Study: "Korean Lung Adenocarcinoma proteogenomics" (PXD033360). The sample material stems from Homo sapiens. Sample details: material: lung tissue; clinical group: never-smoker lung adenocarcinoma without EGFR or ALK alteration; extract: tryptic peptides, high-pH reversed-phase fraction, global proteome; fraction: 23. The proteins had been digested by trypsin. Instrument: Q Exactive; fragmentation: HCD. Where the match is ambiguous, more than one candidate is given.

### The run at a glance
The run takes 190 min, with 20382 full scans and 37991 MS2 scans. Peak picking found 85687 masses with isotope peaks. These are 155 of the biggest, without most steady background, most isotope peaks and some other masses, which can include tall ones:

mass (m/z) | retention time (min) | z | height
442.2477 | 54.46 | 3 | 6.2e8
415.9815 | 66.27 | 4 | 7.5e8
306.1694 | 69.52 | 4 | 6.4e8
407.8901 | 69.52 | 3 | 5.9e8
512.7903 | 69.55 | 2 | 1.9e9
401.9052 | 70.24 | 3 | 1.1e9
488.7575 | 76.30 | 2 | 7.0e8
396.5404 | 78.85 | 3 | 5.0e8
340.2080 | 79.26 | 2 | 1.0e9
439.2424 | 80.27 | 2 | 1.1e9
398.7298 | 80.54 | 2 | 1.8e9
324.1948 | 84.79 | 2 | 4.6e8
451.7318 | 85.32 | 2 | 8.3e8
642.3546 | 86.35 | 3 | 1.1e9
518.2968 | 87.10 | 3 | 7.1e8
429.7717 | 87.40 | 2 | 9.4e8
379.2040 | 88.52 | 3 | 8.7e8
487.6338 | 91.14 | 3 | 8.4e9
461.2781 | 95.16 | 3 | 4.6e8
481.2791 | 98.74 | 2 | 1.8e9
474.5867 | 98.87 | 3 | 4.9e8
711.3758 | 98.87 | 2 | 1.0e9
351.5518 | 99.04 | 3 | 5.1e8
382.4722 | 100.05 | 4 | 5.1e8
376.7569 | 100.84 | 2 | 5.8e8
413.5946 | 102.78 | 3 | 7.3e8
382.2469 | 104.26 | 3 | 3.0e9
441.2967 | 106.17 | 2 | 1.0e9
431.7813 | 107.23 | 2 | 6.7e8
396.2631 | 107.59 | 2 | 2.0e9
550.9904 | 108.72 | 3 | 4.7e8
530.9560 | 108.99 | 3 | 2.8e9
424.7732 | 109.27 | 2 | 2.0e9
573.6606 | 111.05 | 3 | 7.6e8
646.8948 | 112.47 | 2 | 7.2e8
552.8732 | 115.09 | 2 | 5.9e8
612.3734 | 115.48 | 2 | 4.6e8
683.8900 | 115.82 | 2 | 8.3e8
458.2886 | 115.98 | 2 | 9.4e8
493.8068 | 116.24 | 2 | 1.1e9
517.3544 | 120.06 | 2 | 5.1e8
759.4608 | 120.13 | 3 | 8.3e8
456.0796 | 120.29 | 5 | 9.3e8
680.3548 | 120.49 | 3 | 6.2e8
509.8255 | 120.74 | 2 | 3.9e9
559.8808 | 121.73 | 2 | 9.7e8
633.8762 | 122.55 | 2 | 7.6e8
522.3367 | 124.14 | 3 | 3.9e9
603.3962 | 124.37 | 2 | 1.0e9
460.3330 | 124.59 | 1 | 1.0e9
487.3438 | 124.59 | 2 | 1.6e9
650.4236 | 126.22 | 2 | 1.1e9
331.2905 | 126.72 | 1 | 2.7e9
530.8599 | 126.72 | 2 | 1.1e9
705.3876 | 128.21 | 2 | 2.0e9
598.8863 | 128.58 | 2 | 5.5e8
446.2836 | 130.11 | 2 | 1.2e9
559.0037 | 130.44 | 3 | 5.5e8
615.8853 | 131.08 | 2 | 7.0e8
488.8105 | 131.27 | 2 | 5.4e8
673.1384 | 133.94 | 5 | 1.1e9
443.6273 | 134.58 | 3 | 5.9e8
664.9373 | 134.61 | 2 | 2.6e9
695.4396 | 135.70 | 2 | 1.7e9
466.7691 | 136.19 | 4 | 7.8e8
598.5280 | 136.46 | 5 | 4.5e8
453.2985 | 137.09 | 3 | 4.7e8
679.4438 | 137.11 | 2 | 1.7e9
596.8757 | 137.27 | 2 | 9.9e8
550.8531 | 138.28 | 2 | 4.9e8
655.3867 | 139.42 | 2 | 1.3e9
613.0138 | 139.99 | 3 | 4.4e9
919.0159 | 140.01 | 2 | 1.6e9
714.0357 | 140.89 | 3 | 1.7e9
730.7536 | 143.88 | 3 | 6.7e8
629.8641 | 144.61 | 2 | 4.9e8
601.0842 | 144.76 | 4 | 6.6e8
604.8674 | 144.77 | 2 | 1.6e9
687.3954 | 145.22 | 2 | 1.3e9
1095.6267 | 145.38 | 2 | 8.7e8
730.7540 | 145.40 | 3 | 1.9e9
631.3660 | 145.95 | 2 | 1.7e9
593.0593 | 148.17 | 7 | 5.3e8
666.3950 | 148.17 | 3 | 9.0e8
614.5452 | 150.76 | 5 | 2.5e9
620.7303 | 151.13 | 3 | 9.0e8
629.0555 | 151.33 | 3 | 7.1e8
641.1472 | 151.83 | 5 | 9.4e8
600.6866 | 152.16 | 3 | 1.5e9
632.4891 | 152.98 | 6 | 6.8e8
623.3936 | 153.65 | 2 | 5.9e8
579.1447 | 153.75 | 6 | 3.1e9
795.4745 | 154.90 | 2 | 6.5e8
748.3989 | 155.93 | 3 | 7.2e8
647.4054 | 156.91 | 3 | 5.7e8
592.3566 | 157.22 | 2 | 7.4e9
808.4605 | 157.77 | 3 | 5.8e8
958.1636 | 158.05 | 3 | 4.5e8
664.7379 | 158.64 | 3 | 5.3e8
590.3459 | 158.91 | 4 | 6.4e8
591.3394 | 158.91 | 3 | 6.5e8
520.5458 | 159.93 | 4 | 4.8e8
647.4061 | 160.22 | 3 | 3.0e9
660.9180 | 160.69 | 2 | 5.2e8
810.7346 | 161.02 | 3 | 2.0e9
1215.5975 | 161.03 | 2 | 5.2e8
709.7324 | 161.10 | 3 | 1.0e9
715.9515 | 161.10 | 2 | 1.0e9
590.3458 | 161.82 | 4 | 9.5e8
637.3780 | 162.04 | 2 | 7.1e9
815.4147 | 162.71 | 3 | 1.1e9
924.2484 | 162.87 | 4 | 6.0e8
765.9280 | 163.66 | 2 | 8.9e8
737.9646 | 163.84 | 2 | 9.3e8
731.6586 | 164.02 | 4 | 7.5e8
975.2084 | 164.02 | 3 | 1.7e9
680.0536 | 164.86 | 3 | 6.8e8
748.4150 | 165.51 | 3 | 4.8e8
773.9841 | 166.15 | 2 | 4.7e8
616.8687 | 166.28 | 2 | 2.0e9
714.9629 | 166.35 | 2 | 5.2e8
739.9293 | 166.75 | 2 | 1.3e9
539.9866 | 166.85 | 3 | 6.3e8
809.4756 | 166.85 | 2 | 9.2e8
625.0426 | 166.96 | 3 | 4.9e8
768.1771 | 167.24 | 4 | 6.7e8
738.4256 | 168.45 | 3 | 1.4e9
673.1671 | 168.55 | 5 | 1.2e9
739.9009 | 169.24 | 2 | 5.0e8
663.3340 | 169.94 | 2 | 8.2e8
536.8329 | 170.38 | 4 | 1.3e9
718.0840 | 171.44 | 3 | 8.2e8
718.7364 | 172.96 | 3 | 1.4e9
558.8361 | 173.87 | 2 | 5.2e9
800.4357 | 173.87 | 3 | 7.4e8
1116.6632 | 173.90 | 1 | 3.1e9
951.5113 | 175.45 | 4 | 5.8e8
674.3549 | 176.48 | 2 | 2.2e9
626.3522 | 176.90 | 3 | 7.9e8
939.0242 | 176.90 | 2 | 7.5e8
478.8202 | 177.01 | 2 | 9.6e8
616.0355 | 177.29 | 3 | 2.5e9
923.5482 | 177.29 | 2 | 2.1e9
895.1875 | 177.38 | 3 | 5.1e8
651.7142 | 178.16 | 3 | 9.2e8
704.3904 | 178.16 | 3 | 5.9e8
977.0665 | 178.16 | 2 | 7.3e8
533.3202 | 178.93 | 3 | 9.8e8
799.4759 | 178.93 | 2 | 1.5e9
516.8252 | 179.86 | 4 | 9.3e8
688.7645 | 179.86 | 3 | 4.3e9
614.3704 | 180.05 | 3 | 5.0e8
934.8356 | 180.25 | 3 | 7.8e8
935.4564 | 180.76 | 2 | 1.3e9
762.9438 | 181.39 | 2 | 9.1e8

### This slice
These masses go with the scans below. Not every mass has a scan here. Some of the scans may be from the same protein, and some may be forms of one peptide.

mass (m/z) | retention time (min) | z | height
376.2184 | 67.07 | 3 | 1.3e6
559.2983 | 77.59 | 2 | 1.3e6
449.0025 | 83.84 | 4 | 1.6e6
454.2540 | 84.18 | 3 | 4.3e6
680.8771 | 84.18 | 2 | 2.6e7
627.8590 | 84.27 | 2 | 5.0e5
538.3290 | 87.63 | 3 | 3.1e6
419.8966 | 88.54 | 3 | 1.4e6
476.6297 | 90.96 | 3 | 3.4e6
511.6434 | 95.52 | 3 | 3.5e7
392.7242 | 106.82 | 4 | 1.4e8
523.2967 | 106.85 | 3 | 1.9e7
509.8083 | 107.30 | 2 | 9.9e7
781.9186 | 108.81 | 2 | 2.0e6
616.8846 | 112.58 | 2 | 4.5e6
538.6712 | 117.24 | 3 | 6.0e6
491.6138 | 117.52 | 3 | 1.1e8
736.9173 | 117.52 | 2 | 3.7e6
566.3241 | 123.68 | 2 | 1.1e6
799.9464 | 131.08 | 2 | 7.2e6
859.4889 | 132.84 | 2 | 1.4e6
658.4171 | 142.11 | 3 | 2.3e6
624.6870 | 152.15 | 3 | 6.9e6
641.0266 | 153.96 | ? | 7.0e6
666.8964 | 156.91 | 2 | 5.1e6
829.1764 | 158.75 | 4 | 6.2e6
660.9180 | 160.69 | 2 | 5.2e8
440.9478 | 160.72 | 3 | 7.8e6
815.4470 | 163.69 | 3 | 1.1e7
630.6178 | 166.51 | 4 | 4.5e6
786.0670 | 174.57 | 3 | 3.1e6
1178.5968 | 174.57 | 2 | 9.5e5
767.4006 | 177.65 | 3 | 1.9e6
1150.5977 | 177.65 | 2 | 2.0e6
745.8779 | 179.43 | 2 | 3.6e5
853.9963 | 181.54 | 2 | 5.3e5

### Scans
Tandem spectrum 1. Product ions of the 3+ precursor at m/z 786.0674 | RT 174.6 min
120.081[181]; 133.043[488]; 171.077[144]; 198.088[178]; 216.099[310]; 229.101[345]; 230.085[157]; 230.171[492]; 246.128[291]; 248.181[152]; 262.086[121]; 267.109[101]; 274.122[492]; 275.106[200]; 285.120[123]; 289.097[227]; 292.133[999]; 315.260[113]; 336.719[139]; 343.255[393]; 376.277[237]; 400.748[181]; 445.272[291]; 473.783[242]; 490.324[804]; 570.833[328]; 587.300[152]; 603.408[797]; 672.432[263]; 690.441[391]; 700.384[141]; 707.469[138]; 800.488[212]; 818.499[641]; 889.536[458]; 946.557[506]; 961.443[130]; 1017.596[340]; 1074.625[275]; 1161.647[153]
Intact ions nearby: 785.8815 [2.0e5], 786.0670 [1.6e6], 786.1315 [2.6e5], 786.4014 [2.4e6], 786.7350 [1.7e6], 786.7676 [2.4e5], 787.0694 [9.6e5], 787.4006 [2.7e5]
Proposed peptide: [TMT6plex]-LFLSQAGAGSTC[Carbamidomethyl]QINTSVC[Carbamidomethyl]L - very high, 99%
Marked peaks: 120.081 is imm(F); 133.043 is imm(C(cam)); 198.088 is int(SQ-H2O); 216.099 is int(SQ); 230.171 is intact tag; 262.086 is int(TC[Carbamidomethyl]); 274.122 is y2-H2O; 289.097 is int(C[Carbamidomethyl]Q); 292.133 is y2; 315.260 is a1; 343.255 is b1; 490.324 is b2; 603.408 is b3; 672.432 is b4-H2O; 690.441 is b4; 800.488 is b5-H2O; 818.499 is b5; 889.536 is b6; 946.557 is b7; 1017.596 is b8; 1074.625 is b9; 1161.647 is b10

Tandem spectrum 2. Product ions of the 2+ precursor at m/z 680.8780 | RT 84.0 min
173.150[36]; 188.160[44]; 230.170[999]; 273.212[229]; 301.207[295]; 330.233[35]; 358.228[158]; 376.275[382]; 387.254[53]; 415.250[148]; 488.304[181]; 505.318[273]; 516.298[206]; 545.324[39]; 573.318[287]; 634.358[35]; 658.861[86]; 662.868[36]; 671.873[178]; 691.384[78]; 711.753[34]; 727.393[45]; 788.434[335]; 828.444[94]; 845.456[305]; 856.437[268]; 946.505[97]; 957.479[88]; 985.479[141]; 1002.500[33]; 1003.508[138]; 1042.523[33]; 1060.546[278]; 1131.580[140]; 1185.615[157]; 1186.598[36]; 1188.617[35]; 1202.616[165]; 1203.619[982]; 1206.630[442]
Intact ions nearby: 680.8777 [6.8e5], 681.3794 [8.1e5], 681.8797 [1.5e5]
Proposed peptide: [TMT6plex]-AGGTGPGEEK[TMT6plex] - very high, 99%
Marked peaks: 230.170 is intact tag; 273.212 is a1; 301.207 is b1; 330.233 is a2; 358.228 is b2; 376.275 is y1; 387.254 is a3; 415.250 is b3; 488.304 is a4; 505.318 is y2; 516.298 is b4; 545.324 is a5; 573.318 is b5; 634.358 is y3; 671.873 is p-H2O++; 691.384 is y4; 727.393 is b7; 788.434 is y5; 828.444 is a8; 845.456 is y6; 856.437 is b8; 946.505 is y7; 957.479 is a9; 985.479 is b9; 1060.546 is y9

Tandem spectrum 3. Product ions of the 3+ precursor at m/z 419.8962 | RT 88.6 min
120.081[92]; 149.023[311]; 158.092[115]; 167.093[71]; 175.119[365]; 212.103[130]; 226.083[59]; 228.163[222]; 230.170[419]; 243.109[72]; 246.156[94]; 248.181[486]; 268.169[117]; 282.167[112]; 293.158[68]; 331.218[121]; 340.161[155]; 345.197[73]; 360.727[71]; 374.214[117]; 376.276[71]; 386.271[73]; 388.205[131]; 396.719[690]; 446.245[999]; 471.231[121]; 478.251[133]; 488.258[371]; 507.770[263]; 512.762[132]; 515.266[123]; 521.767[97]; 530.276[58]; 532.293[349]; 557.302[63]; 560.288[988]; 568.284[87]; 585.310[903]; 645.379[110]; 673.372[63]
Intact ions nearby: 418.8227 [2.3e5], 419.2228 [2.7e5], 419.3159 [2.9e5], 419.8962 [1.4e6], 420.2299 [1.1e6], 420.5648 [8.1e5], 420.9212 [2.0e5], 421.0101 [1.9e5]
Proposed peptide: [TMT6plex]-TDNLPNQAR - very high, 99%
Marked peaks: 158.092 is y1-NH3; 175.119 is y1; 212.103 is int(PN); 230.170 is intact tag; 243.109 is int(NQ); 246.156 is y2; 293.158 is y5++; 331.218 is b1; 340.161 is int(PNQ); 374.214 is y3; 446.245 is b2; 471.231 is y4-NH3; 488.258 is y4; 532.293 is a3; 560.288 is b3; 568.284 is y5-NH3; 585.310 is y5; 645.379 is a4; 673.372 is b4

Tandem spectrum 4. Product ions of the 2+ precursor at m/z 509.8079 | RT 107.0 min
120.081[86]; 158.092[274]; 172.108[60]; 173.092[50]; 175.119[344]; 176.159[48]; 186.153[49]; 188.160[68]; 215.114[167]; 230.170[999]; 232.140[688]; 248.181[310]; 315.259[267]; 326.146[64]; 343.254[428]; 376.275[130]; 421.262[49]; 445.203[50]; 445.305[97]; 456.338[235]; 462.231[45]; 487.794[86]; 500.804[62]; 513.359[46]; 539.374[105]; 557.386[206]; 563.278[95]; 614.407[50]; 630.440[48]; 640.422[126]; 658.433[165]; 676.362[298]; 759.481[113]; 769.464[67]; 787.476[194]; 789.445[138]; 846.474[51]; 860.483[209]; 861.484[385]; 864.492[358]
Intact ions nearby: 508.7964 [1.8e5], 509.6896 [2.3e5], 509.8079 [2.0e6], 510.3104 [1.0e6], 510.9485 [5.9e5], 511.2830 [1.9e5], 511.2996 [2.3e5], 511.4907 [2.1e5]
Proposed peptide: [TMT6plex]-ILTTEGR - very high, 99%
Marked peaks: 158.092 is y1-NH3; 175.119 is y1; 215.114 is y2-NH3; 230.170 is intact tag; 232.140 is y2; 315.259 is a1; 343.254 is b1; 445.203 is y4-NH3; 456.338 is b2; 462.231 is y4; 500.804 is p-H2O++; 539.374 is b3-H2O; 557.386 is b3; 563.278 is y5; 630.440 is a4; 640.422 is b4-H2O; 658.433 is b4; 676.362 is y6; 759.481 is a5; 769.464 is b5-H2O; 787.476 is b5

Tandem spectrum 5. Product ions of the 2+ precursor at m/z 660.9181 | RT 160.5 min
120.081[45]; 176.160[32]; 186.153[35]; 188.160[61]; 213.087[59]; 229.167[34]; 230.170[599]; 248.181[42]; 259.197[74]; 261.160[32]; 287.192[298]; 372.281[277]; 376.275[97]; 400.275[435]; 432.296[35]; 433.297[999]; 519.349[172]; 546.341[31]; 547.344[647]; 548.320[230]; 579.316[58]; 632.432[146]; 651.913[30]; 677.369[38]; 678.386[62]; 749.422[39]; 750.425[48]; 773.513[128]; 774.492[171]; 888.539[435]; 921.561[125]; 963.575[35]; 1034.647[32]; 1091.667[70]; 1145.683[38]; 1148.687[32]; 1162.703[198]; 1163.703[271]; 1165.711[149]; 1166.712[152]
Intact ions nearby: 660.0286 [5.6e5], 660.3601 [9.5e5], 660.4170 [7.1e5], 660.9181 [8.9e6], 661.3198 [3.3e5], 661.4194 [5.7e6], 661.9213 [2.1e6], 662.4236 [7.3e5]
Proposed peptide: [TMT6plex]-GLFIIDGK[TMT6plex] - very high, 99%
Marked peaks: 120.081 is imm(F); 230.170 is intact tag; 259.197 is a1; 261.160 is int(LF); 287.192 is b1; 372.281 is a2; 376.275 is y1; 400.275 is b2; 433.297 is y2; 519.349 is a3; 547.344 is b3; 548.320 is y3; 651.913 is p-H2O++; 773.513 is b5; 774.492 is y5; 888.539 is b6; 921.561 is y6; 1034.647 is y7

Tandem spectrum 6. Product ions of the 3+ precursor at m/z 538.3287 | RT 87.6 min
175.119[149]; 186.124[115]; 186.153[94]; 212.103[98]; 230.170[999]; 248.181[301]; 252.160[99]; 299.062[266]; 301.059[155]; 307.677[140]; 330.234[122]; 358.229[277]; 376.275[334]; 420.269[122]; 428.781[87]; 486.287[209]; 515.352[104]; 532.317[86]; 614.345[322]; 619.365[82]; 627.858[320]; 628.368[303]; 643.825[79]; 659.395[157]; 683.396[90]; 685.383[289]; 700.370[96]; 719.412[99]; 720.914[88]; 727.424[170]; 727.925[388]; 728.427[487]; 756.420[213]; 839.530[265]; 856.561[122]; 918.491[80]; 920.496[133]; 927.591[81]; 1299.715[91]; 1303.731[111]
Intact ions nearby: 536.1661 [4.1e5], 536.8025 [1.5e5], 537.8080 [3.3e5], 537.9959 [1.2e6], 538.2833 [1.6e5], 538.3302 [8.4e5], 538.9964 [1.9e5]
Proposed peptide: [TMT6plex]-QQQAAPNLRK[TMT6plex] via the M+1 peak - very high, 99%
Marked peaks: 230.170 is intact tag; 330.234 is a1; 358.229 is b1; 376.275 is y1; 420.269 is y5-NH3++; 428.781 is y5++; 486.287 is b2; 515.352 is y2-NH3; 532.317 is p-NH3+++; 614.345 is b3; 619.365 is y9-NH3++; 685.383 is b4; 728.427 is a5; 756.420 is b5; 839.530 is y5-NH3; 856.561 is y5; 927.591 is y6

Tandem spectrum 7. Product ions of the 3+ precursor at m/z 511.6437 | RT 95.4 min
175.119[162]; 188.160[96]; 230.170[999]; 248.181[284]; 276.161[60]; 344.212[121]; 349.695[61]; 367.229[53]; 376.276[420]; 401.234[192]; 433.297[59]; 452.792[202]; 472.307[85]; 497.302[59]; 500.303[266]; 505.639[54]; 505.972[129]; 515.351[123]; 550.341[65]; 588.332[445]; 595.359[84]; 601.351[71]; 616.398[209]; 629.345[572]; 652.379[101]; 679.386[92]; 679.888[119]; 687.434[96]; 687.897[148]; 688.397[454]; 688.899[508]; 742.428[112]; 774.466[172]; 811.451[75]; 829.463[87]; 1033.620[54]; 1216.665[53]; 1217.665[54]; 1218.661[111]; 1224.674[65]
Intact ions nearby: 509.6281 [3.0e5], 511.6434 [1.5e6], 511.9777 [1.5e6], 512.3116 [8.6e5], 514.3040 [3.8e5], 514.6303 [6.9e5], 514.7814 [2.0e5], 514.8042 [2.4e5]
Proposed peptide: [TMT6plex]-NGVELSATRK[TMT6plex] - very high, 99%
Marked peaks: 230.170 is intact tag; 344.212 is b1; 376.276 is y1; 401.234 is b2; 452.792 is y6++; 472.307 is a3; 500.303 is b3; 505.639 is p-H2O+++; 505.972 is p-NH3+++; 515.351 is y2-NH3; 595.359 is y9++; 601.351 is a4; 616.398 is y3-NH3; 629.345 is b4; 687.434 is y4-NH3; 742.428 is b5; 774.466 is y5-NH3; 811.451 is b6-H2O; 829.463 is b6; 1033.620 is y7

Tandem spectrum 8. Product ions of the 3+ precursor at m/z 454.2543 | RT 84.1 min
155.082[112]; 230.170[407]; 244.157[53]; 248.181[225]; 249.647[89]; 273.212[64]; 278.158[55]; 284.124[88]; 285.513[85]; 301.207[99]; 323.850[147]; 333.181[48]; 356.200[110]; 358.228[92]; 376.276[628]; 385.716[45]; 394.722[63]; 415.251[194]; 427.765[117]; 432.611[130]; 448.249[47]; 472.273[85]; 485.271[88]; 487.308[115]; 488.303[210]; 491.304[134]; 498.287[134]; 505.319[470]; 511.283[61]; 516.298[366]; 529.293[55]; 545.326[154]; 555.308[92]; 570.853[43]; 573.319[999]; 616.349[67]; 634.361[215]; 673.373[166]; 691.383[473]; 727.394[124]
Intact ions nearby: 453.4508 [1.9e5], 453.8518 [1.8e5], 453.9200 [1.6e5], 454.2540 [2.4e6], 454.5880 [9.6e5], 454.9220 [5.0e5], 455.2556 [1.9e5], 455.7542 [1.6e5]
The same neutral mass as scan 2, at another charge and at about the same time. The peaks in common include that scan's b3, b4, b5, b7, y1, y2, y3 and y4.
Proposed peptide: [TMT6plex]-AGGTGPGEEK[TMT6plex] - very high, 99%
Marked peaks: 155.082 is int(GP); 230.170 is intact tag; 244.157 is y2-H2O++; 273.212 is a1; 284.124 is int(PGE); 301.207 is b1; 358.228 is b2; 376.276 is y1; 385.716 is y5-H2O++; 394.722 is y5++; 415.251 is b3; 448.249 is p-H2O+++; 487.308 is y2-H2O; 488.303 is a4; 498.287 is b4-H2O; 505.319 is y2; 516.298 is b4; 545.326 is a5; 555.308 is b5-H2O; 573.319 is b5; 616.349 is y3-H2O; 634.361 is y3; 673.373 is y4-H2O; 691.383 is y4; 727.394 is b7

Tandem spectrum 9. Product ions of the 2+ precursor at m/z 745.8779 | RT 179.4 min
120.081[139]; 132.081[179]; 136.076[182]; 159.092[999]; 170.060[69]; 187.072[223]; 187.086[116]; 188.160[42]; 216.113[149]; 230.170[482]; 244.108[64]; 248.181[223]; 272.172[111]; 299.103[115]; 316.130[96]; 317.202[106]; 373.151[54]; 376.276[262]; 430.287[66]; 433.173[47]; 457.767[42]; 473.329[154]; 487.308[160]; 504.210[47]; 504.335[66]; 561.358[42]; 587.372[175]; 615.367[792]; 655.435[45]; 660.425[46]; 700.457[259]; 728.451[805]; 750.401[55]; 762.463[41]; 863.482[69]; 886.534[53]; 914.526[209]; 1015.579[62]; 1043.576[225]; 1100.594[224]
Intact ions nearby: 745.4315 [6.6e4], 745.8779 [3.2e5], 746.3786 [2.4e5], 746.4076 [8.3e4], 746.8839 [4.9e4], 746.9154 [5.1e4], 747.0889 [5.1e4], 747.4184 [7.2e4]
Proposed peptide: [TMT6plex]-SLGQLWEGWEG - high, 95%
Marked peaks: 159.092 is imm(W); 187.072 is y2-H2O; 216.113 is int(GW-CO); 230.170 is intact tag; 244.108 is int(GW); 316.130 is int(WE); 317.202 is b1; 373.151 is y3-H2O; 430.287 is b2; 487.308 is b3; 587.372 is a4; 615.367 is b4; 700.457 is a5; 728.451 is b5; 886.534 is a6; 914.526 is b6; 1015.579 is a7; 1043.576 is b7; 1100.594 is b8

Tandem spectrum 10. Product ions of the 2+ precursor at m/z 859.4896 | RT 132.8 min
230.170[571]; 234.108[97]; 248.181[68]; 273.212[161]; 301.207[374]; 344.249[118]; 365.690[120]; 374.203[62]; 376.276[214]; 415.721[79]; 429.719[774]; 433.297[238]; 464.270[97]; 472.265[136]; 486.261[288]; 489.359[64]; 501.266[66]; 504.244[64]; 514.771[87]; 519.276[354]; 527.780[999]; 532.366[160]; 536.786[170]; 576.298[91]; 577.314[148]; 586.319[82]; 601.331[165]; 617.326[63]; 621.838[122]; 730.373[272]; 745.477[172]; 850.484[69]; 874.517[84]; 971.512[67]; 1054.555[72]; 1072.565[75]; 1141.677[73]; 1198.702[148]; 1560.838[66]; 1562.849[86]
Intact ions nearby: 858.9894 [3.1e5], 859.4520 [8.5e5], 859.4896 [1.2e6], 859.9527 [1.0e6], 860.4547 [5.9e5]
Proposed peptide: [TMT6plex]-NC[Carbamidomethyl]LVGENNVLK[TMT6plex] - high, 90%
Marked peaks: 230.170 is intact tag; 376.276 is y1; 464.270 is y6-H2O++; 489.359 is y2; 504.244 is b2; 617.326 is b3; 850.484 is p-H2O++

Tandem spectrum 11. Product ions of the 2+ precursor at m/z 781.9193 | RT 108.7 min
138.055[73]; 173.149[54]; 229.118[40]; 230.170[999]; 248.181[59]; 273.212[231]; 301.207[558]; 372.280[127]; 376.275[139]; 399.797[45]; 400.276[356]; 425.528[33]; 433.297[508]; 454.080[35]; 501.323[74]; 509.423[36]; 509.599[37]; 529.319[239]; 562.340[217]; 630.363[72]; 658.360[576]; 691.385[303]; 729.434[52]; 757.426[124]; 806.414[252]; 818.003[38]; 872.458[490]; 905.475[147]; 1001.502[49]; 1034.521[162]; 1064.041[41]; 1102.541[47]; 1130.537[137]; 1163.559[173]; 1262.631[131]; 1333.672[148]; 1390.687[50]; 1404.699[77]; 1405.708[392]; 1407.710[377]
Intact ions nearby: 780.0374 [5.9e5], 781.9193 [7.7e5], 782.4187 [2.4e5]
Proposed peptide: [TMT6plex]-AVEEVDEEGK[TMT6plex] - very high, 99%
Marked peaks: 229.118 is int(VE); 230.170 is intact tag; 273.212 is a1; 301.207 is b1; 372.280 is a2; 376.275 is y1; 400.276 is b2; 433.297 is y2; 501.323 is a3; 529.319 is b3; 562.340 is y3; 630.363 is a4; 658.360 is b4; 691.385 is y4; 729.434 is a5; 757.426 is b5; 806.414 is y5; 872.458 is b6; 905.475 is y6; 1001.502 is b7; 1034.521 is y7; 1102.541 is a8; 1130.537 is b8; 1163.559 is y8; 1262.631 is y9

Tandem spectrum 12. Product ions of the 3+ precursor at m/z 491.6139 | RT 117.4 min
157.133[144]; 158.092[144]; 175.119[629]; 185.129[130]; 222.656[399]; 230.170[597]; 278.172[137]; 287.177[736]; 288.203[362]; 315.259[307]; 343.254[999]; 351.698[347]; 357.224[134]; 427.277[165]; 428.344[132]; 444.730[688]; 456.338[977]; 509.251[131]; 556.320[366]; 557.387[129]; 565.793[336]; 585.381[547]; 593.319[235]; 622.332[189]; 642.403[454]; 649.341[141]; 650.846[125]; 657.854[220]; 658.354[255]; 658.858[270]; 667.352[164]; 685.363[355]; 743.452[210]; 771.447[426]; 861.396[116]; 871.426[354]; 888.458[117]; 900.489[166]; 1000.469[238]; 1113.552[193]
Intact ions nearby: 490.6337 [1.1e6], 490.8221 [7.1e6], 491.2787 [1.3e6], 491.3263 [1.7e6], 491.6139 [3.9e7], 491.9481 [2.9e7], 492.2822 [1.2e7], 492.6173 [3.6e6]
Proposed peptide: [TMT6plex]-LLEGEEERLR - very high, 99%
Marked peaks: 158.092 is y1-NH3; 175.119 is y1; 222.656 is y3++; 230.170 is intact tag; 278.172 is y4-H2O++; 287.177 is y4++; 288.203 is y2; 315.259 is a1; 343.254 is b1; 351.698 is y5++; 427.277 is y3-NH3; 428.344 is a2; 444.730 is y7++; 456.338 is b2; 509.251 is y8++; 556.320 is y4-NH3; 557.387 is a3; 565.793 is y9++; 585.381 is b3; 593.319 is b8++; 642.403 is b4; 685.363 is y5-NH3; 743.452 is a5; 771.447 is b5; 871.426 is y7-NH3; 888.458 is y7; 900.489 is b6; 1000.469 is y8-NH3; 1113.552 is y9-NH3

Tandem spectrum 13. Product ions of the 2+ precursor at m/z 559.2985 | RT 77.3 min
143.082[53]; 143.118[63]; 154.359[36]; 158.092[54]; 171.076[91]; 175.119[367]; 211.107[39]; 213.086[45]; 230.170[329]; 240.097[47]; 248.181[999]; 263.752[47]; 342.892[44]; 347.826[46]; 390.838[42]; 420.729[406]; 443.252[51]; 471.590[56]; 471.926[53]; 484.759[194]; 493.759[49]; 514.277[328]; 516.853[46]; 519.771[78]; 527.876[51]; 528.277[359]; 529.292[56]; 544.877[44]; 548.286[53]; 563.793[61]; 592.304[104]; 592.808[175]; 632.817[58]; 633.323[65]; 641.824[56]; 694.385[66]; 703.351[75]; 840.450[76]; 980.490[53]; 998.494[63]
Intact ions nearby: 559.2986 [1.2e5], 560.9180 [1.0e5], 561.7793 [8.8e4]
Proposed peptide: unassigned

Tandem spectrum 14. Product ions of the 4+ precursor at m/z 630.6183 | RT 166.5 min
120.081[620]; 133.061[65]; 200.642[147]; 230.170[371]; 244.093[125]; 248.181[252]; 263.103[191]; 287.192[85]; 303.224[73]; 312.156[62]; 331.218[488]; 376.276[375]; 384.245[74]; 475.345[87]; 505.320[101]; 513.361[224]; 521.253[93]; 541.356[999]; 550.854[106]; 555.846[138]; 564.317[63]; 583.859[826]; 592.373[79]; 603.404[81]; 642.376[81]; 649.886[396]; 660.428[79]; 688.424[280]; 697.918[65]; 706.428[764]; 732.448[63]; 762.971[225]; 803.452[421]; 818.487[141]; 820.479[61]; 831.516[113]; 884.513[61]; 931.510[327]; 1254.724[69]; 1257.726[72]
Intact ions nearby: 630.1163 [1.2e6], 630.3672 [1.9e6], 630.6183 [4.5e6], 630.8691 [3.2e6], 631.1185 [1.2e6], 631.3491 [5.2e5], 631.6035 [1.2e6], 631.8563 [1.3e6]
Proposed peptide: [TMT6plex]-TPLFDQIIDM[Oxidation]LRVEQVK[TMT6plex] - high, 90%
Marked peaks: 120.081 is imm(F); 230.170 is intact tag; 244.093 is int(DQ); 263.103 is int(FD); 303.224 is a1; 331.218 is b1; 376.276 is y1; 475.345 is y2; 513.361 is a3; 541.356 is b3; 550.854 is y7++; 603.404 is y3; 660.428 is a4; 688.424 is b4; 732.448 is y4; 803.452 is b5; 831.516 is y5; 931.510 is b6

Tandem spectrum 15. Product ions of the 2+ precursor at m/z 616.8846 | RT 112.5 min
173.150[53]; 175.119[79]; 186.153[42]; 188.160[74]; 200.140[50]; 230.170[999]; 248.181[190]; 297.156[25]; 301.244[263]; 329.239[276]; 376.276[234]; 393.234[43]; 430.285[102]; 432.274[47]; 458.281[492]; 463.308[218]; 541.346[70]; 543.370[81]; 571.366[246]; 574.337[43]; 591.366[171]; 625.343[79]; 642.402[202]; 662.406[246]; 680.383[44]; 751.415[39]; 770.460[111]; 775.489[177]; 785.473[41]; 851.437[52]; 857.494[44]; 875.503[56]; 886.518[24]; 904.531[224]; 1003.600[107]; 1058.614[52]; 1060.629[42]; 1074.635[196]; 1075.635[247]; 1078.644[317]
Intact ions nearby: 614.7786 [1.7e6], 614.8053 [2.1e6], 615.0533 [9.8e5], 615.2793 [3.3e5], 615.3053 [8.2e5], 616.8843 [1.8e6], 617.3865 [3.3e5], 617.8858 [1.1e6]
Proposed peptide: [TMT6plex]-VELAQSK[TMT6plex] - very high, 99%
Marked peaks: 230.170 is intact tag; 301.244 is a1; 329.239 is b1; 376.276 is y1; 430.285 is a2; 458.281 is b2; 463.308 is y2; 543.370 is a3; 571.366 is b3; 574.337 is y3-NH3; 591.366 is y3; 642.402 is b4; 662.406 is y4; 770.460 is b5; 775.489 is y5; 857.494 is b6; 886.518 is y6-H2O; 904.531 is y6

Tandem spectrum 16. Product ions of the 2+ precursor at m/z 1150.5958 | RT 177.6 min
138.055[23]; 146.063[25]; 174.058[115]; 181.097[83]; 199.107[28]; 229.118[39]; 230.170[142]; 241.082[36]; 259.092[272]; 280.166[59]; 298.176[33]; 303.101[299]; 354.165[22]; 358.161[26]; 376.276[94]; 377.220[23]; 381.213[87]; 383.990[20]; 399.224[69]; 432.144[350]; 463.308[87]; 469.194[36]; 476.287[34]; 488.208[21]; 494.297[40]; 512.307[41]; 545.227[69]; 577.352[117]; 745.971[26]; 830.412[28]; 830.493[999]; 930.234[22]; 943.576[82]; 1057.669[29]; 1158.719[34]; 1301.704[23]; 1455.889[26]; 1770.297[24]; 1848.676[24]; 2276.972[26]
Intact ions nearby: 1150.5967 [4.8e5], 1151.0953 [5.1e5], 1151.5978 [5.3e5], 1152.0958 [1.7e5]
Proposed peptide: [Acetyl]-MEELDGEPTVTLIPGVNSK[TMT6plex] - very high, 99%
Marked peaks: 146.063 is a1; 174.058 is b1; 181.097 is int(PT-H2O); 199.107 is int(PT); 229.118 is int(LD); 230.170 is intact tag; 241.082 is int(EE-H2O); 259.092 is int(EE); 280.166 is int(PTV-H2O); 298.176 is int(PTV); 303.101 is b2; 358.161 is int(ELD); 376.276 is y1; 399.224 is int(PTVT); 432.144 is b3; 463.308 is y2; 512.307 is int(PTVTL); 545.227 is b4; 577.352 is y3; 830.493 is y6; 943.576 is y7

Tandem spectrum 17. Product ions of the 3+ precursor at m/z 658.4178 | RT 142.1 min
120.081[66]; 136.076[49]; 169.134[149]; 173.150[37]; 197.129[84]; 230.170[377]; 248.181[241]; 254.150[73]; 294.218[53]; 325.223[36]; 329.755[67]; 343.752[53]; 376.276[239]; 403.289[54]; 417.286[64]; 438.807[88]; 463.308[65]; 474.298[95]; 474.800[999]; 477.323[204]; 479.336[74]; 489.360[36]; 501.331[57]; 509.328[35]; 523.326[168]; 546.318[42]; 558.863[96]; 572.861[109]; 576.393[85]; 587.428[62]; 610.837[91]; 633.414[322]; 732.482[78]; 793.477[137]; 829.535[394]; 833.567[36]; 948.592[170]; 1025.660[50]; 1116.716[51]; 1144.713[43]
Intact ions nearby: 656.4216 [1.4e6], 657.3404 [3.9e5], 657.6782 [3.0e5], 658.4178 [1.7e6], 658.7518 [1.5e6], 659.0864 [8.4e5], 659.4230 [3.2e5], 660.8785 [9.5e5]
Proposed peptide: [TMT6plex]-K[TMT6plex]VFDPVPVGVTK[TMT6plex] - very high, 99%
Marked peaks: 120.081 is imm(F); 169.134 is int(PV-CO); 197.129 is int(PV); 230.170 is intact tag; 254.150 is int(PVG); 294.218 is b1++; 343.752 is b2++; 376.276 is y1; 417.286 is b3++; 474.800 is b4++; 477.323 is y2; 523.326 is b5++; 572.861 is b6++; 576.393 is y3; 587.428 is b1; 633.414 is y4; 732.482 is y5; 829.535 is y6; 833.567 is b3; 948.592 is b4; 1025.660 is y8; 1116.716 is a6; 1144.713 is b6

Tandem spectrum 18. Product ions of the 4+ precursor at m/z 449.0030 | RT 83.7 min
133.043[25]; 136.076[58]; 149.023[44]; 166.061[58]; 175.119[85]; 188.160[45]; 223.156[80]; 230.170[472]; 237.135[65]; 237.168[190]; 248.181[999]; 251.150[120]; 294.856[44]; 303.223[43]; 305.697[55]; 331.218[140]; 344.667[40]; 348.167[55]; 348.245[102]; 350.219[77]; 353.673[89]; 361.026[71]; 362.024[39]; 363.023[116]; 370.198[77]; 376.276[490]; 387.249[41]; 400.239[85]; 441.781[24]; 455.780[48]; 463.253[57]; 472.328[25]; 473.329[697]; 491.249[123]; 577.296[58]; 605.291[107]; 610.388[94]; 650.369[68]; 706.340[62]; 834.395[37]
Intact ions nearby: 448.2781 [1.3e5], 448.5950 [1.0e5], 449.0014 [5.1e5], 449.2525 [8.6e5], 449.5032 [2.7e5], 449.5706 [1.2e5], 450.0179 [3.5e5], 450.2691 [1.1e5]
Proposed peptide: [TMT6plex]-TC[Carbamidomethyl]NTQVHLHPK[TMT6plex] - very high, 99%
Marked peaks: 133.043 is imm(C(cam)); 223.156 is int(HL-CO); 230.170 is intact tag; 237.135 is int(VH); 237.168 is y2++; 251.150 is int(HL); 303.223 is a1; 305.697 is y3++; 331.218 is b1; 350.219 is int(VHL); 376.276 is y1; 463.253 is a2; 473.329 is y2; 491.249 is b2; 577.296 is a3; 605.291 is b3; 610.388 is y3; 706.340 is b4; 834.395 is b5

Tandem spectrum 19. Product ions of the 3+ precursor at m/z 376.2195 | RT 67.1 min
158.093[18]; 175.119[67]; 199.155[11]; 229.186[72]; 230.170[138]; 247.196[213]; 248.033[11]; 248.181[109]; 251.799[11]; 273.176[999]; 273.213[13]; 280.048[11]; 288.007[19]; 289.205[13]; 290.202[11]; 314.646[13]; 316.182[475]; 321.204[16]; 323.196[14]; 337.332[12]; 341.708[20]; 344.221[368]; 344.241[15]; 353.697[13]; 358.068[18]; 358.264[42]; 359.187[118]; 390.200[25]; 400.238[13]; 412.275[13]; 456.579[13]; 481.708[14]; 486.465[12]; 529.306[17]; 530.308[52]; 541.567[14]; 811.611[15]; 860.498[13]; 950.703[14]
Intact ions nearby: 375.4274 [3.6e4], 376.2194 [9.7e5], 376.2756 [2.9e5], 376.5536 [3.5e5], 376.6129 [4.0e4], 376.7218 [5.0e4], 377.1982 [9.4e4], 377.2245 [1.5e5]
Proposed peptide: no reliable match

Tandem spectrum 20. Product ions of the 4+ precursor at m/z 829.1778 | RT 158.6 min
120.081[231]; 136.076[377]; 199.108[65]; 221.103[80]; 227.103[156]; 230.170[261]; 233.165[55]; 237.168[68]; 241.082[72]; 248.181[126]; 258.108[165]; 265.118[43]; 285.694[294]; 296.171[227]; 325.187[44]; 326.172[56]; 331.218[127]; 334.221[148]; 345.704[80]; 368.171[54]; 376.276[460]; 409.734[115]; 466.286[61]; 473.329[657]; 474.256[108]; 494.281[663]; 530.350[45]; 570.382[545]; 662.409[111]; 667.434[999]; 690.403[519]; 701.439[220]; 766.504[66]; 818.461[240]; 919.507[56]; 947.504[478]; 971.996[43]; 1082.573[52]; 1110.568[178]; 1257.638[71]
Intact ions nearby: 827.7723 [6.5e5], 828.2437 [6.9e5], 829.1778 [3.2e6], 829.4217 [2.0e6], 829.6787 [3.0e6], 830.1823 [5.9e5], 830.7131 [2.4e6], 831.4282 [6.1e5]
Proposed peptide: [TMT6plex]-TYPVQEYFLEDC[Carbamidomethyl]IQM[Oxidation]THFVPPPK[TMT6plex] - high, 90%
Marked peaks: 120.081 is imm(F); 136.076 is imm(Y); 230.170 is intact tag; 237.168 is y2++; 258.108 is int(QE); 285.694 is y3++; 325.187 is int(PVQ); 331.218 is b1; 334.221 is y4++; 376.276 is y1; 466.286 is a2; 473.329 is y2; 494.281 is b2; 570.382 is y3; 662.409 is a4; 667.434 is y4; 690.403 is b4; 766.504 is y5; 818.461 is b5; 919.507 is a6; 947.504 is b6; 1082.573 is a7; 1110.568 is b7; 1257.638 is b8

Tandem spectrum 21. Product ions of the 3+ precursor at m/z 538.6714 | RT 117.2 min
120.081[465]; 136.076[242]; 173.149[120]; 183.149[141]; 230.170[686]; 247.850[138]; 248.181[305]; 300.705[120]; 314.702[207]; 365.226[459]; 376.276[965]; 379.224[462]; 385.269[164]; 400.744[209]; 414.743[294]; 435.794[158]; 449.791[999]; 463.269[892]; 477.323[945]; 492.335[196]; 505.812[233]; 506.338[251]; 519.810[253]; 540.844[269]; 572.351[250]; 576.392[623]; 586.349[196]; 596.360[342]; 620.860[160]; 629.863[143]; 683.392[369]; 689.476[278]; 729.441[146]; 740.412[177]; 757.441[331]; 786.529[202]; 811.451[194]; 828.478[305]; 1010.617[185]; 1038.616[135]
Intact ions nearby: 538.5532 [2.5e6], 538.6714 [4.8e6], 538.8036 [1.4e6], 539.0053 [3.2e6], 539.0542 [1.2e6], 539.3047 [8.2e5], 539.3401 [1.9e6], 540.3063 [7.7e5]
Proposed peptide: [TMT6plex]-RLEEAPLVTK[TMT6plex] - very high, 99%
Marked peaks: 230.170 is intact tag; 314.702 is b3++; 376.276 is y1; 379.224 is b4++; 414.743 is b5++; 463.269 is b6++; 477.323 is y2; 519.810 is b7++; 576.392 is y3; 689.476 is y4; 729.441 is a4; 740.412 is b4-NH3; 757.441 is b4; 786.529 is y5; 811.451 is b5-NH3; 828.478 is b5; 1010.617 is a7; 1038.616 is b7

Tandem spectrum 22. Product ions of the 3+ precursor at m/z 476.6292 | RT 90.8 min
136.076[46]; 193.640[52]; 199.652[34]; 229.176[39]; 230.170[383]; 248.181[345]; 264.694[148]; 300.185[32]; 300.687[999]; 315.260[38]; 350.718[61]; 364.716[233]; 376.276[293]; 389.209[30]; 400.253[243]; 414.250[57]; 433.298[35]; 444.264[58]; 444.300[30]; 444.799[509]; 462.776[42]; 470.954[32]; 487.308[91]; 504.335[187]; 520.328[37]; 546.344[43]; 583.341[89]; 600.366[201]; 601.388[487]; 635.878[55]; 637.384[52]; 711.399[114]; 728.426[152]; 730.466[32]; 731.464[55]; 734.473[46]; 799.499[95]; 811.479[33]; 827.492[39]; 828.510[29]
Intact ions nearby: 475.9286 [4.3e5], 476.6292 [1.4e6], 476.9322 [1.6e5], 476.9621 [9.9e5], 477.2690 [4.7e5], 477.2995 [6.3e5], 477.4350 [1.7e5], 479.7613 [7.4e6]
Proposed peptide: [TMT6plex]-RVDQVPQK[TMT6plex] - very high, 99%
Marked peaks: 193.640 is b1++; 230.170 is intact tag; 300.687 is b3++; 364.716 is b4++; 376.276 is y1; 414.250 is b5++; 462.776 is b6++; 470.954 is p-NH3+++; 487.308 is y2-NH3; 504.335 is y2; 583.341 is b3-NH3; 600.366 is b3; 601.388 is y3; 711.399 is b4-NH3; 728.426 is b4; 799.499 is a5; 811.479 is y5-NH3; 827.492 is b5; 828.510 is y5

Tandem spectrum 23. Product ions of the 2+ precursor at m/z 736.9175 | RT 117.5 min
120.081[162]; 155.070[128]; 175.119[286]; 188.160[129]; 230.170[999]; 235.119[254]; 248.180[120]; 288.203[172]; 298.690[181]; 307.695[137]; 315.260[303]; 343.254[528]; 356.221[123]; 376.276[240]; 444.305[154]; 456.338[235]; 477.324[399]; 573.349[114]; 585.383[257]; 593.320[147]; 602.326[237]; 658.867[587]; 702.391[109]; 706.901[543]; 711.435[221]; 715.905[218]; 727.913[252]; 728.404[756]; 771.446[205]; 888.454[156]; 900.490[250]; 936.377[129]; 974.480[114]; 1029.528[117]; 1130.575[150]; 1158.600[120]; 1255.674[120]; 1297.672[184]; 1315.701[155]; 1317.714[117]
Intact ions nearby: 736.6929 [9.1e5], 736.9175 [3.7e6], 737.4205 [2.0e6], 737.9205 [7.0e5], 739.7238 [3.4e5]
The same neutral mass as scan 12, at another charge and at about the same time. Shared peaks include scan 12's b2, b3, b5, b6, b8++, y1, y2 and y7.
Proposed peptide: [TMT6plex]-LLEGEEERLR - very high, 99%
Marked peaks: 175.119 is y1; 230.170 is intact tag; 288.203 is y2; 315.260 is a1; 343.254 is b1; 444.305 is y3; 456.338 is b2; 573.349 is y4; 585.383 is b3; 593.320 is b8++; 702.391 is y5; 727.913 is p-H2O++; 728.404 is p-NH3++; 771.446 is b5; 888.454 is y7; 900.490 is b6; 1029.528 is b7; 1130.575 is y9

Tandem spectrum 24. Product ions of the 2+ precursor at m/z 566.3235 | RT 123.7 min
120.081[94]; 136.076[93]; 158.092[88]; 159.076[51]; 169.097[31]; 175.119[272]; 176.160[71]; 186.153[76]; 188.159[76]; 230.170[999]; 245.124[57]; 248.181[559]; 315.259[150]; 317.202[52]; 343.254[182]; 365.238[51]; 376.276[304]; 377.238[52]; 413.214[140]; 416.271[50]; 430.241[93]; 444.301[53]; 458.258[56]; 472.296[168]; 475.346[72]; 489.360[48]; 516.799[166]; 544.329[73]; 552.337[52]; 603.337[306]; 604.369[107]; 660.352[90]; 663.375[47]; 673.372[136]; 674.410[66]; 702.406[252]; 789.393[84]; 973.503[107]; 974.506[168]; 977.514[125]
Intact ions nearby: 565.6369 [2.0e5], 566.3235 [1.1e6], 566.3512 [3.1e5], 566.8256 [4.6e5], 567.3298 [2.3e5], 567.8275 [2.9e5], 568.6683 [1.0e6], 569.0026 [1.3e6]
Proposed peptide: [TMT6plex]-LEMVPASR - very high, 98%
Marked peaks: 158.092 is y1-NH3; 175.119 is y1; 230.170 is intact tag; 245.124 is y2-NH3; 315.259 is a1; 343.254 is b1; 413.214 is y4-NH3; 430.241 is y4; 444.301 is a2; 472.296 is b2; 603.337 is b3; 660.352 is y6; 674.410 is a4; 702.406 is b4; 789.393 is y7

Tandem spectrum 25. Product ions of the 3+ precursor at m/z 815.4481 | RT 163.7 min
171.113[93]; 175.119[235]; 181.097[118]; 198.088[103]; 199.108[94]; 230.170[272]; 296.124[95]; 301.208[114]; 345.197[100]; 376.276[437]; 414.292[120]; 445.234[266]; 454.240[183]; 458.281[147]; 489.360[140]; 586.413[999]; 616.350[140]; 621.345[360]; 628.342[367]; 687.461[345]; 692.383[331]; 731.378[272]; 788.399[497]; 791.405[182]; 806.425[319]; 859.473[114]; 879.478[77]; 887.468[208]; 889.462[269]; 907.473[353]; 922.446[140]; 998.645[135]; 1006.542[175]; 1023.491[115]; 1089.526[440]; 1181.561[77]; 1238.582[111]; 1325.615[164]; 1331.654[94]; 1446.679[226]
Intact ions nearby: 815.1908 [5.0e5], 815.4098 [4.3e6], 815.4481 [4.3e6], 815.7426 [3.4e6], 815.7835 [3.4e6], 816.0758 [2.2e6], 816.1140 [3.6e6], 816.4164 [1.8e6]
Proposed peptide: [TMT6plex]-ALSDDGVSDLEDPTLTPLK[TMT6plex] - high, 90%
Marked peaks: 171.113 is int(PT-CO); 181.097 is int(PT-H2O); 199.108 is int(PT); 230.170 is intact tag; 301.208 is b1; 376.276 is y1; 414.292 is b2; 489.360 is y2; 586.413 is y3; 616.350 is b4; 687.461 is y4; 731.378 is b5; 788.399 is b6; 859.473 is a7; 887.468 is b7; 998.645 is y7; 1089.526 is b9; 1331.654 is b11; 1446.679 is b12
Likely interfering peptide: [TMT6plex]-DLYANTVLSGGTTMYPGIADR (3+, m/z 815.41): 175.119 is y1; 458.281 is b2; 621.345 is b3; 628.342 is y6; 692.383 is b4; 791.405 is y7; 806.425 is b5; 907.473 is b6; 922.446 is y8; 1006.542 is b7; 1023.491 is y9; 1181.561 is y11; 1238.582 is y12; 1325.615 is y13

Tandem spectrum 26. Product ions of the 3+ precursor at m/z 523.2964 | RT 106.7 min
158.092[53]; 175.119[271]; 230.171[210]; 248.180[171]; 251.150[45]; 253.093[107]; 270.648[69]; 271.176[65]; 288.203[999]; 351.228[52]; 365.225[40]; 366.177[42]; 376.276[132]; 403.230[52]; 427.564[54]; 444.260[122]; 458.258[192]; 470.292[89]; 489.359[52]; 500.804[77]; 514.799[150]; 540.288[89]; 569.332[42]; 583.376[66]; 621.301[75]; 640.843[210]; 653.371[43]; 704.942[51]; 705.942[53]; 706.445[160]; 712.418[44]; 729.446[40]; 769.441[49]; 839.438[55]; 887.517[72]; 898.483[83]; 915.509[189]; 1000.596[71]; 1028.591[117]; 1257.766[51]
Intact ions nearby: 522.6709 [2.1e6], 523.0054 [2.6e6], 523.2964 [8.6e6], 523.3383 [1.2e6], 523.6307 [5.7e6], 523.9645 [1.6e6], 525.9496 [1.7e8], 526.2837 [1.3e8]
Proposed peptide: [TMT6plex]-RTLEGELHDLR - very high, 99%
Marked peaks: 158.092 is y1-NH3; 175.119 is y1; 230.171 is intact tag; 251.150 is int(LH); 253.093 is int(HD); 270.648 is y4++; 271.176 is y2-NH3; 288.203 is y2; 365.225 is b4++; 366.177 is int(LHD); 403.230 is y3; 458.258 is b6++; 470.292 is b2-NH3; 514.799 is b7++; 540.288 is y4; 583.376 is b3-NH3; 640.843 is b9++; 653.371 is y5; 712.418 is b4-NH3; 729.446 is b4; 769.441 is b5-NH3; 839.438 is y7; 887.517 is a6; 898.483 is b6-NH3; 915.509 is b6; 1000.596 is a7; 1028.591 is b7

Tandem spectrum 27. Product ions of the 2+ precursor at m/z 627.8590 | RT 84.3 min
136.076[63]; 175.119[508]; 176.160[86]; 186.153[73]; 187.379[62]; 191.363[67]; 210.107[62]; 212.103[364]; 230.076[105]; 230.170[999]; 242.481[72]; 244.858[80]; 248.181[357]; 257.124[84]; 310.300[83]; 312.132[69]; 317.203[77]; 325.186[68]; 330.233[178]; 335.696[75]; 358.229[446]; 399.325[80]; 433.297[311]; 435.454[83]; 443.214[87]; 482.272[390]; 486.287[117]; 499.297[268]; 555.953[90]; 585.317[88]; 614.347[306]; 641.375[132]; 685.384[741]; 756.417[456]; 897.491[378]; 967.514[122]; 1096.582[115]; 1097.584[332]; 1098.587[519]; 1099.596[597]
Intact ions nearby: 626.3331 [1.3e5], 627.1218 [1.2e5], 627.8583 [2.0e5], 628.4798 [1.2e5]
Proposed peptide: [TMT6plex]-QQQAAPNLR - very high, 99%
Marked peaks: 175.119 is y1; 212.103 is int(PN); 230.170 is intact tag; 257.124 is int(QQ); 325.186 is int(PNL); 330.233 is a1; 358.229 is b1; 482.272 is y4-NH3; 486.287 is b2; 499.297 is y4; 614.347 is b3; 641.375 is y6; 685.384 is b4; 756.417 is b5; 897.491 is y8; 967.514 is b7

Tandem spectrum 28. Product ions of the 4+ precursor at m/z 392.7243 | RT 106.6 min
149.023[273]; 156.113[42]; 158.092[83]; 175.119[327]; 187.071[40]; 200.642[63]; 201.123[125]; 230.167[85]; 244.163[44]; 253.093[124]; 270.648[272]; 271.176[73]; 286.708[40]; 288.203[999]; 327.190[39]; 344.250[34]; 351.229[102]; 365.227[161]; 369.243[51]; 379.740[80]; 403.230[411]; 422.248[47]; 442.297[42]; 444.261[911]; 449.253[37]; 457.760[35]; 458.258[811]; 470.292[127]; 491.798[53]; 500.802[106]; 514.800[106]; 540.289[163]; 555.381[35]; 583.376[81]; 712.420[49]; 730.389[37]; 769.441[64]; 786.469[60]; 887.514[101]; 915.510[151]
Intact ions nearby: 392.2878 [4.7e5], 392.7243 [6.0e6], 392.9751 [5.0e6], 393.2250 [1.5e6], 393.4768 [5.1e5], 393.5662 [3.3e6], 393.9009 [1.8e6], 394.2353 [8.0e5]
The same neutral mass as scan 26, at another charge and at about the same time. The peaks in common include scan 26's b6, b6++, b7++, y1, y2, y3, y4 and y4++.
Proposed peptide: [TMT6plex]-RTLEGELHDLR - very high, 99%
Marked peaks: 158.092 is y1-NH3; 175.119 is y1; 187.071 is int(EG); 244.163 is b2++; 253.093 is int(HD); 270.648 is y4++; 271.176 is y2-NH3; 288.203 is y2; 327.190 is y5++; 365.227 is b4++; 403.230 is y3; 449.253 is b6-H2O++; 458.258 is b6++; 470.292 is b2-NH3; 514.800 is b7++; 540.289 is y4; 583.376 is b3-NH3; 712.420 is b4-NH3; 769.441 is b5-NH3; 786.469 is b5; 887.514 is a6; 915.510 is b6

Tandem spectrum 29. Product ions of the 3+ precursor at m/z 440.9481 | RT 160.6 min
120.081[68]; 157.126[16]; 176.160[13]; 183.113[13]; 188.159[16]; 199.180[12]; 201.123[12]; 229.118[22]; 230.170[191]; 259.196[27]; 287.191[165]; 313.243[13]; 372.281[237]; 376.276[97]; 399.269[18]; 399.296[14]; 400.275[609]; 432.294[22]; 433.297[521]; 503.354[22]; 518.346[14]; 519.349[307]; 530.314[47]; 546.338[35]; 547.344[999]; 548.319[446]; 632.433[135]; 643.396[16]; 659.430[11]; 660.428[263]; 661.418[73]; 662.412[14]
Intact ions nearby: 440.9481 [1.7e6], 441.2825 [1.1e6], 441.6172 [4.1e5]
Same neutral mass as scan 5, in a different charge state and at about the same time. Shared peaks include scan 5's b1, b2, b3, y1, y2 and y3.
Proposed peptide: [TMT6plex]-GLFIIDGK[TMT6plex] - very high, 99%
Marked peaks: 120.081 is imm(F); 201.123 is int(ID-CO); 229.118 is int(ID); 230.170 is intact tag; 259.196 is a1; 287.191 is b1; 372.281 is a2; 376.276 is y1; 400.275 is b2; 433.297 is y2; 519.349 is a3; 530.314 is y3-H2O; 547.344 is b3; 548.319 is y3; 632.433 is a4; 643.396 is y4-H2O; 660.428 is b4

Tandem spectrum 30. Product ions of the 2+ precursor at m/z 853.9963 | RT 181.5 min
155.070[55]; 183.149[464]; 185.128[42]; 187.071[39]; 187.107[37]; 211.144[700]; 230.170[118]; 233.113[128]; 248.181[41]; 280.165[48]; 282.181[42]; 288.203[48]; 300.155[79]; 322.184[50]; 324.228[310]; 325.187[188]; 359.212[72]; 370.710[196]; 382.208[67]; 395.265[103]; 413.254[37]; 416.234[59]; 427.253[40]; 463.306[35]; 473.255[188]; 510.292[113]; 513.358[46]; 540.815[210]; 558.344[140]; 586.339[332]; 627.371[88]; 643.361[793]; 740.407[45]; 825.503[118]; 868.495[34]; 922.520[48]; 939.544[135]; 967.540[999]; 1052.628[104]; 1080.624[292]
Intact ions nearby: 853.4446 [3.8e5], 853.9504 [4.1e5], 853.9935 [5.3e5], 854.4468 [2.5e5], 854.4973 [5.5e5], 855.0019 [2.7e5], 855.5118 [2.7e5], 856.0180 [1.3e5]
Proposed peptide: [TMT6plex]-EGGLGPLNIPLLADV - very high, 99%
Marked peaks: 183.149 is int(PL-CO); 185.128 is int(LA); 187.071 is int(AD); 211.144 is int(PL); 230.170 is intact tag; 233.113 is y2; 300.155 is int(LAD); 324.228 is int(IPL); 325.187 is int(PLN); 359.212 is b1; 382.208 is int(GPLN); 395.265 is int(PLLA); 416.234 is b2; 473.255 is b3; 510.292 is int(PLLAD); 558.344 is a4; 586.339 is b4; 627.371 is y6; 643.361 is b5; 740.407 is b6; 939.544 is a8; 967.540 is b8; 1052.628 is a9; 1080.624 is b9

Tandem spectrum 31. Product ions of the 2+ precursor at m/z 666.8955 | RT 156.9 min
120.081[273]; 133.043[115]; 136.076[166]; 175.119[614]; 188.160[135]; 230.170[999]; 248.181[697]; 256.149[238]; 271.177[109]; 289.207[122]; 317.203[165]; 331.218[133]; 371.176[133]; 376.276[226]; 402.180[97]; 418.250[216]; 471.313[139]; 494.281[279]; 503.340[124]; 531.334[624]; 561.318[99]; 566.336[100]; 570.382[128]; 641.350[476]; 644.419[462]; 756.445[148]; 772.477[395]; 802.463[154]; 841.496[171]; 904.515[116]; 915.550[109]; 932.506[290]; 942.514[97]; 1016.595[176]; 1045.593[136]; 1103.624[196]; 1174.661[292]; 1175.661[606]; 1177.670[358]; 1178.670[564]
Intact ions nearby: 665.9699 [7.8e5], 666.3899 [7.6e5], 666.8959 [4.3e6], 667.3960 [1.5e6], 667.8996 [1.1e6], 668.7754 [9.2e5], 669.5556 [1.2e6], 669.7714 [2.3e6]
Proposed peptide: [TMT6plex]-STLIQC[Carbamidomethyl]LIR - very high, 99%
Marked peaks: 133.043 is imm(C(cam)); 175.119 is y1; 230.170 is intact tag; 271.177 is y2-NH3; 289.207 is a1; 317.203 is b1; 402.180 is int(IQC[Carbamidomethyl]); 418.250 is b2; 503.340 is a3; 531.334 is b3; 561.318 is y4; 644.419 is b4; 772.477 is b5; 802.463 is y6; 904.515 is a6; 915.550 is y7; 932.506 is b6; 1016.595 is y8; 1045.593 is b7

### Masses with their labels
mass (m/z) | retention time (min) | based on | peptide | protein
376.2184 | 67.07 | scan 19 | unassigned | -
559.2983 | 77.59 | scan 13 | unassigned | -
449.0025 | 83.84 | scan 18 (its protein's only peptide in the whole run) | [TMT6plex]-TC[Carbamidomethyl]NTQVHLHPK[TMT6plex] | CYLD (rests on one peptide)
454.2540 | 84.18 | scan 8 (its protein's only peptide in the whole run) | [TMT6plex]-AGGTGPGEEK[TMT6plex] | APEH (rests on one peptide)
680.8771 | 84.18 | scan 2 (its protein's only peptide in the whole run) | [TMT6plex]-AGGTGPGEEK[TMT6plex] | APEH (rests on one peptide)
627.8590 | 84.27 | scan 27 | [TMT6plex]-QQQAAPNLR | BMS1
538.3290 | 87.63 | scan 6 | [TMT6plex]-QQQAAPNLRK[TMT6plex] via the M+1 peak | BMS1
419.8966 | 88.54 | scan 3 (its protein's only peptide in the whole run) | [TMT6plex]-TDNLPNQAR | PTBP3 (rests on one peptide)
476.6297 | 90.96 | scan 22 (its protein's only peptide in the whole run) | [TMT6plex]-RVDQVPQK[TMT6plex] | SP110 (rests on one peptide)
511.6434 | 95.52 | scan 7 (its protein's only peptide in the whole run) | [TMT6plex]-NGVELSATRK[TMT6plex] | NPTN (rests on one peptide)
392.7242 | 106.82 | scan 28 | [TMT6plex]-RTLEGELHDLR | LMNA
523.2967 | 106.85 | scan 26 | [TMT6plex]-RTLEGELHDLR | LMNA
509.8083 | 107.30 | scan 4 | [TMT6plex]-ILTTEGR | DHX9
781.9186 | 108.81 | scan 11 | [TMT6plex]-AVEEVDEEGK[TMT6plex] | LMNA
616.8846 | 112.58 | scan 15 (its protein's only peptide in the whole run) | [TMT6plex]-VELAQSK[TMT6plex] | ZNF638 (rests on one peptide)
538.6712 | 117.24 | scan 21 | [TMT6plex]-RLEEAPLVTK[TMT6plex] | ASPSCR1
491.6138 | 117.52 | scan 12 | [TMT6plex]-LLEGEEERLR | LMNA
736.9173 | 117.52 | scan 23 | [TMT6plex]-LLEGEEERLR | LMNA
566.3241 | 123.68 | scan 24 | [TMT6plex]-LEMVPASR | ASPSCR1
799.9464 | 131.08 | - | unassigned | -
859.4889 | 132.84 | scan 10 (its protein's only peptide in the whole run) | [TMT6plex]-NC[Carbamidomethyl]LVGENNVLK[TMT6plex] | FER (rests on one peptide)
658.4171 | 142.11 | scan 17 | [TMT6plex]-K[TMT6plex]VFDPVPVGVTK[TMT6plex] | DHX9
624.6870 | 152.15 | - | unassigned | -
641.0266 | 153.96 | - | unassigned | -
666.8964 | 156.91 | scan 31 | [TMT6plex]-STLIQC[Carbamidomethyl]LIR | BMS1
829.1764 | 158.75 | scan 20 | [TMT6plex]-TYPVQEYFLEDC[Carbamidomethyl]IQM[Oxidation]THFVPPPK[TMT6plex] | DHX9
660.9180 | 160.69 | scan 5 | [TMT6plex]-GLFIIDGK[TMT6plex] | PRDX2
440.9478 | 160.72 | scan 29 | [TMT6plex]-GLFIIDGK[TMT6plex] | PRDX2
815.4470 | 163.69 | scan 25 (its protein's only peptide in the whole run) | [TMT6plex]-ALSDDGVSDLEDPTLTPLK[TMT6plex] | GSDME (rests on one peptide)
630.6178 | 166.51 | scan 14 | [TMT6plex]-TPLFDQIIDM[Oxidation]LRVEQVK[TMT6plex] | ALDH18A1
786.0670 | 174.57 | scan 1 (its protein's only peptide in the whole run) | [TMT6plex]-LFLSQAGAGSTC[Carbamidomethyl]QINTSVC[Carbamidomethyl]L | SGCD (rests on one peptide)
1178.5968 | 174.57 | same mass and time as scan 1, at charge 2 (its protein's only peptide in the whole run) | [TMT6plex]-LFLSQAGAGSTC[Carbamidomethyl]QINTSVC[Carbamidomethyl]L | SGCD (rests on one peptide)
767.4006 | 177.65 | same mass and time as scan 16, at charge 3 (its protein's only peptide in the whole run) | [Acetyl]-MEELDGEPTVTLIPGVNSK[TMT6plex] | NUP85 (rests on one peptide)
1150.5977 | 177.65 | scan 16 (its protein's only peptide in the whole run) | [Acetyl]-MEELDGEPTVTLIPGVNSK[TMT6plex] | NUP85 (rests on one peptide)
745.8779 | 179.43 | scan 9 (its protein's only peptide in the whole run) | [TMT6plex]-SLGQLWEGWEG | SULF2 (rests on one peptide)
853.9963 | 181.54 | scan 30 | [TMT6plex]-EGGLGPLNIPLLADV | PRDX2

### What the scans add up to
- Scans 4, 17 and 20: 3 peptides of ATP-dependent RNA helicase A (DHX9, Q08211). These scans cover residues 567-589, 697-708 and 1012-1018 of its 1270 residues.
- Scans 5, 29 and 30: 2 peptides of Peroxiredoxin-2 (PRDX2, P32119). These scans cover residues 93-107 and 128-135 of its 198 residues.
- Scans 6, 27 and 31: 3 peptides of Ribosome biogenesis protein BMS1 homolog (BMS1, Q14692). These scans cover residues 96-104 and 682-691 of its 1282 residues.
- Scans 11, 12, 23, 26 and 28: 3 peptides of Prelamin-A/C (LMNA, P02545). These scans cover residues 156-166, 379-388 and 441-450 of its 664 residues.
- Scans 21 and 24: 2 peptides of Tether containing UBX domain for GLUT4 (ASPSCR1, Q9BZE9). These scans cover residues 76-83 and 365-374 of its 553 residues.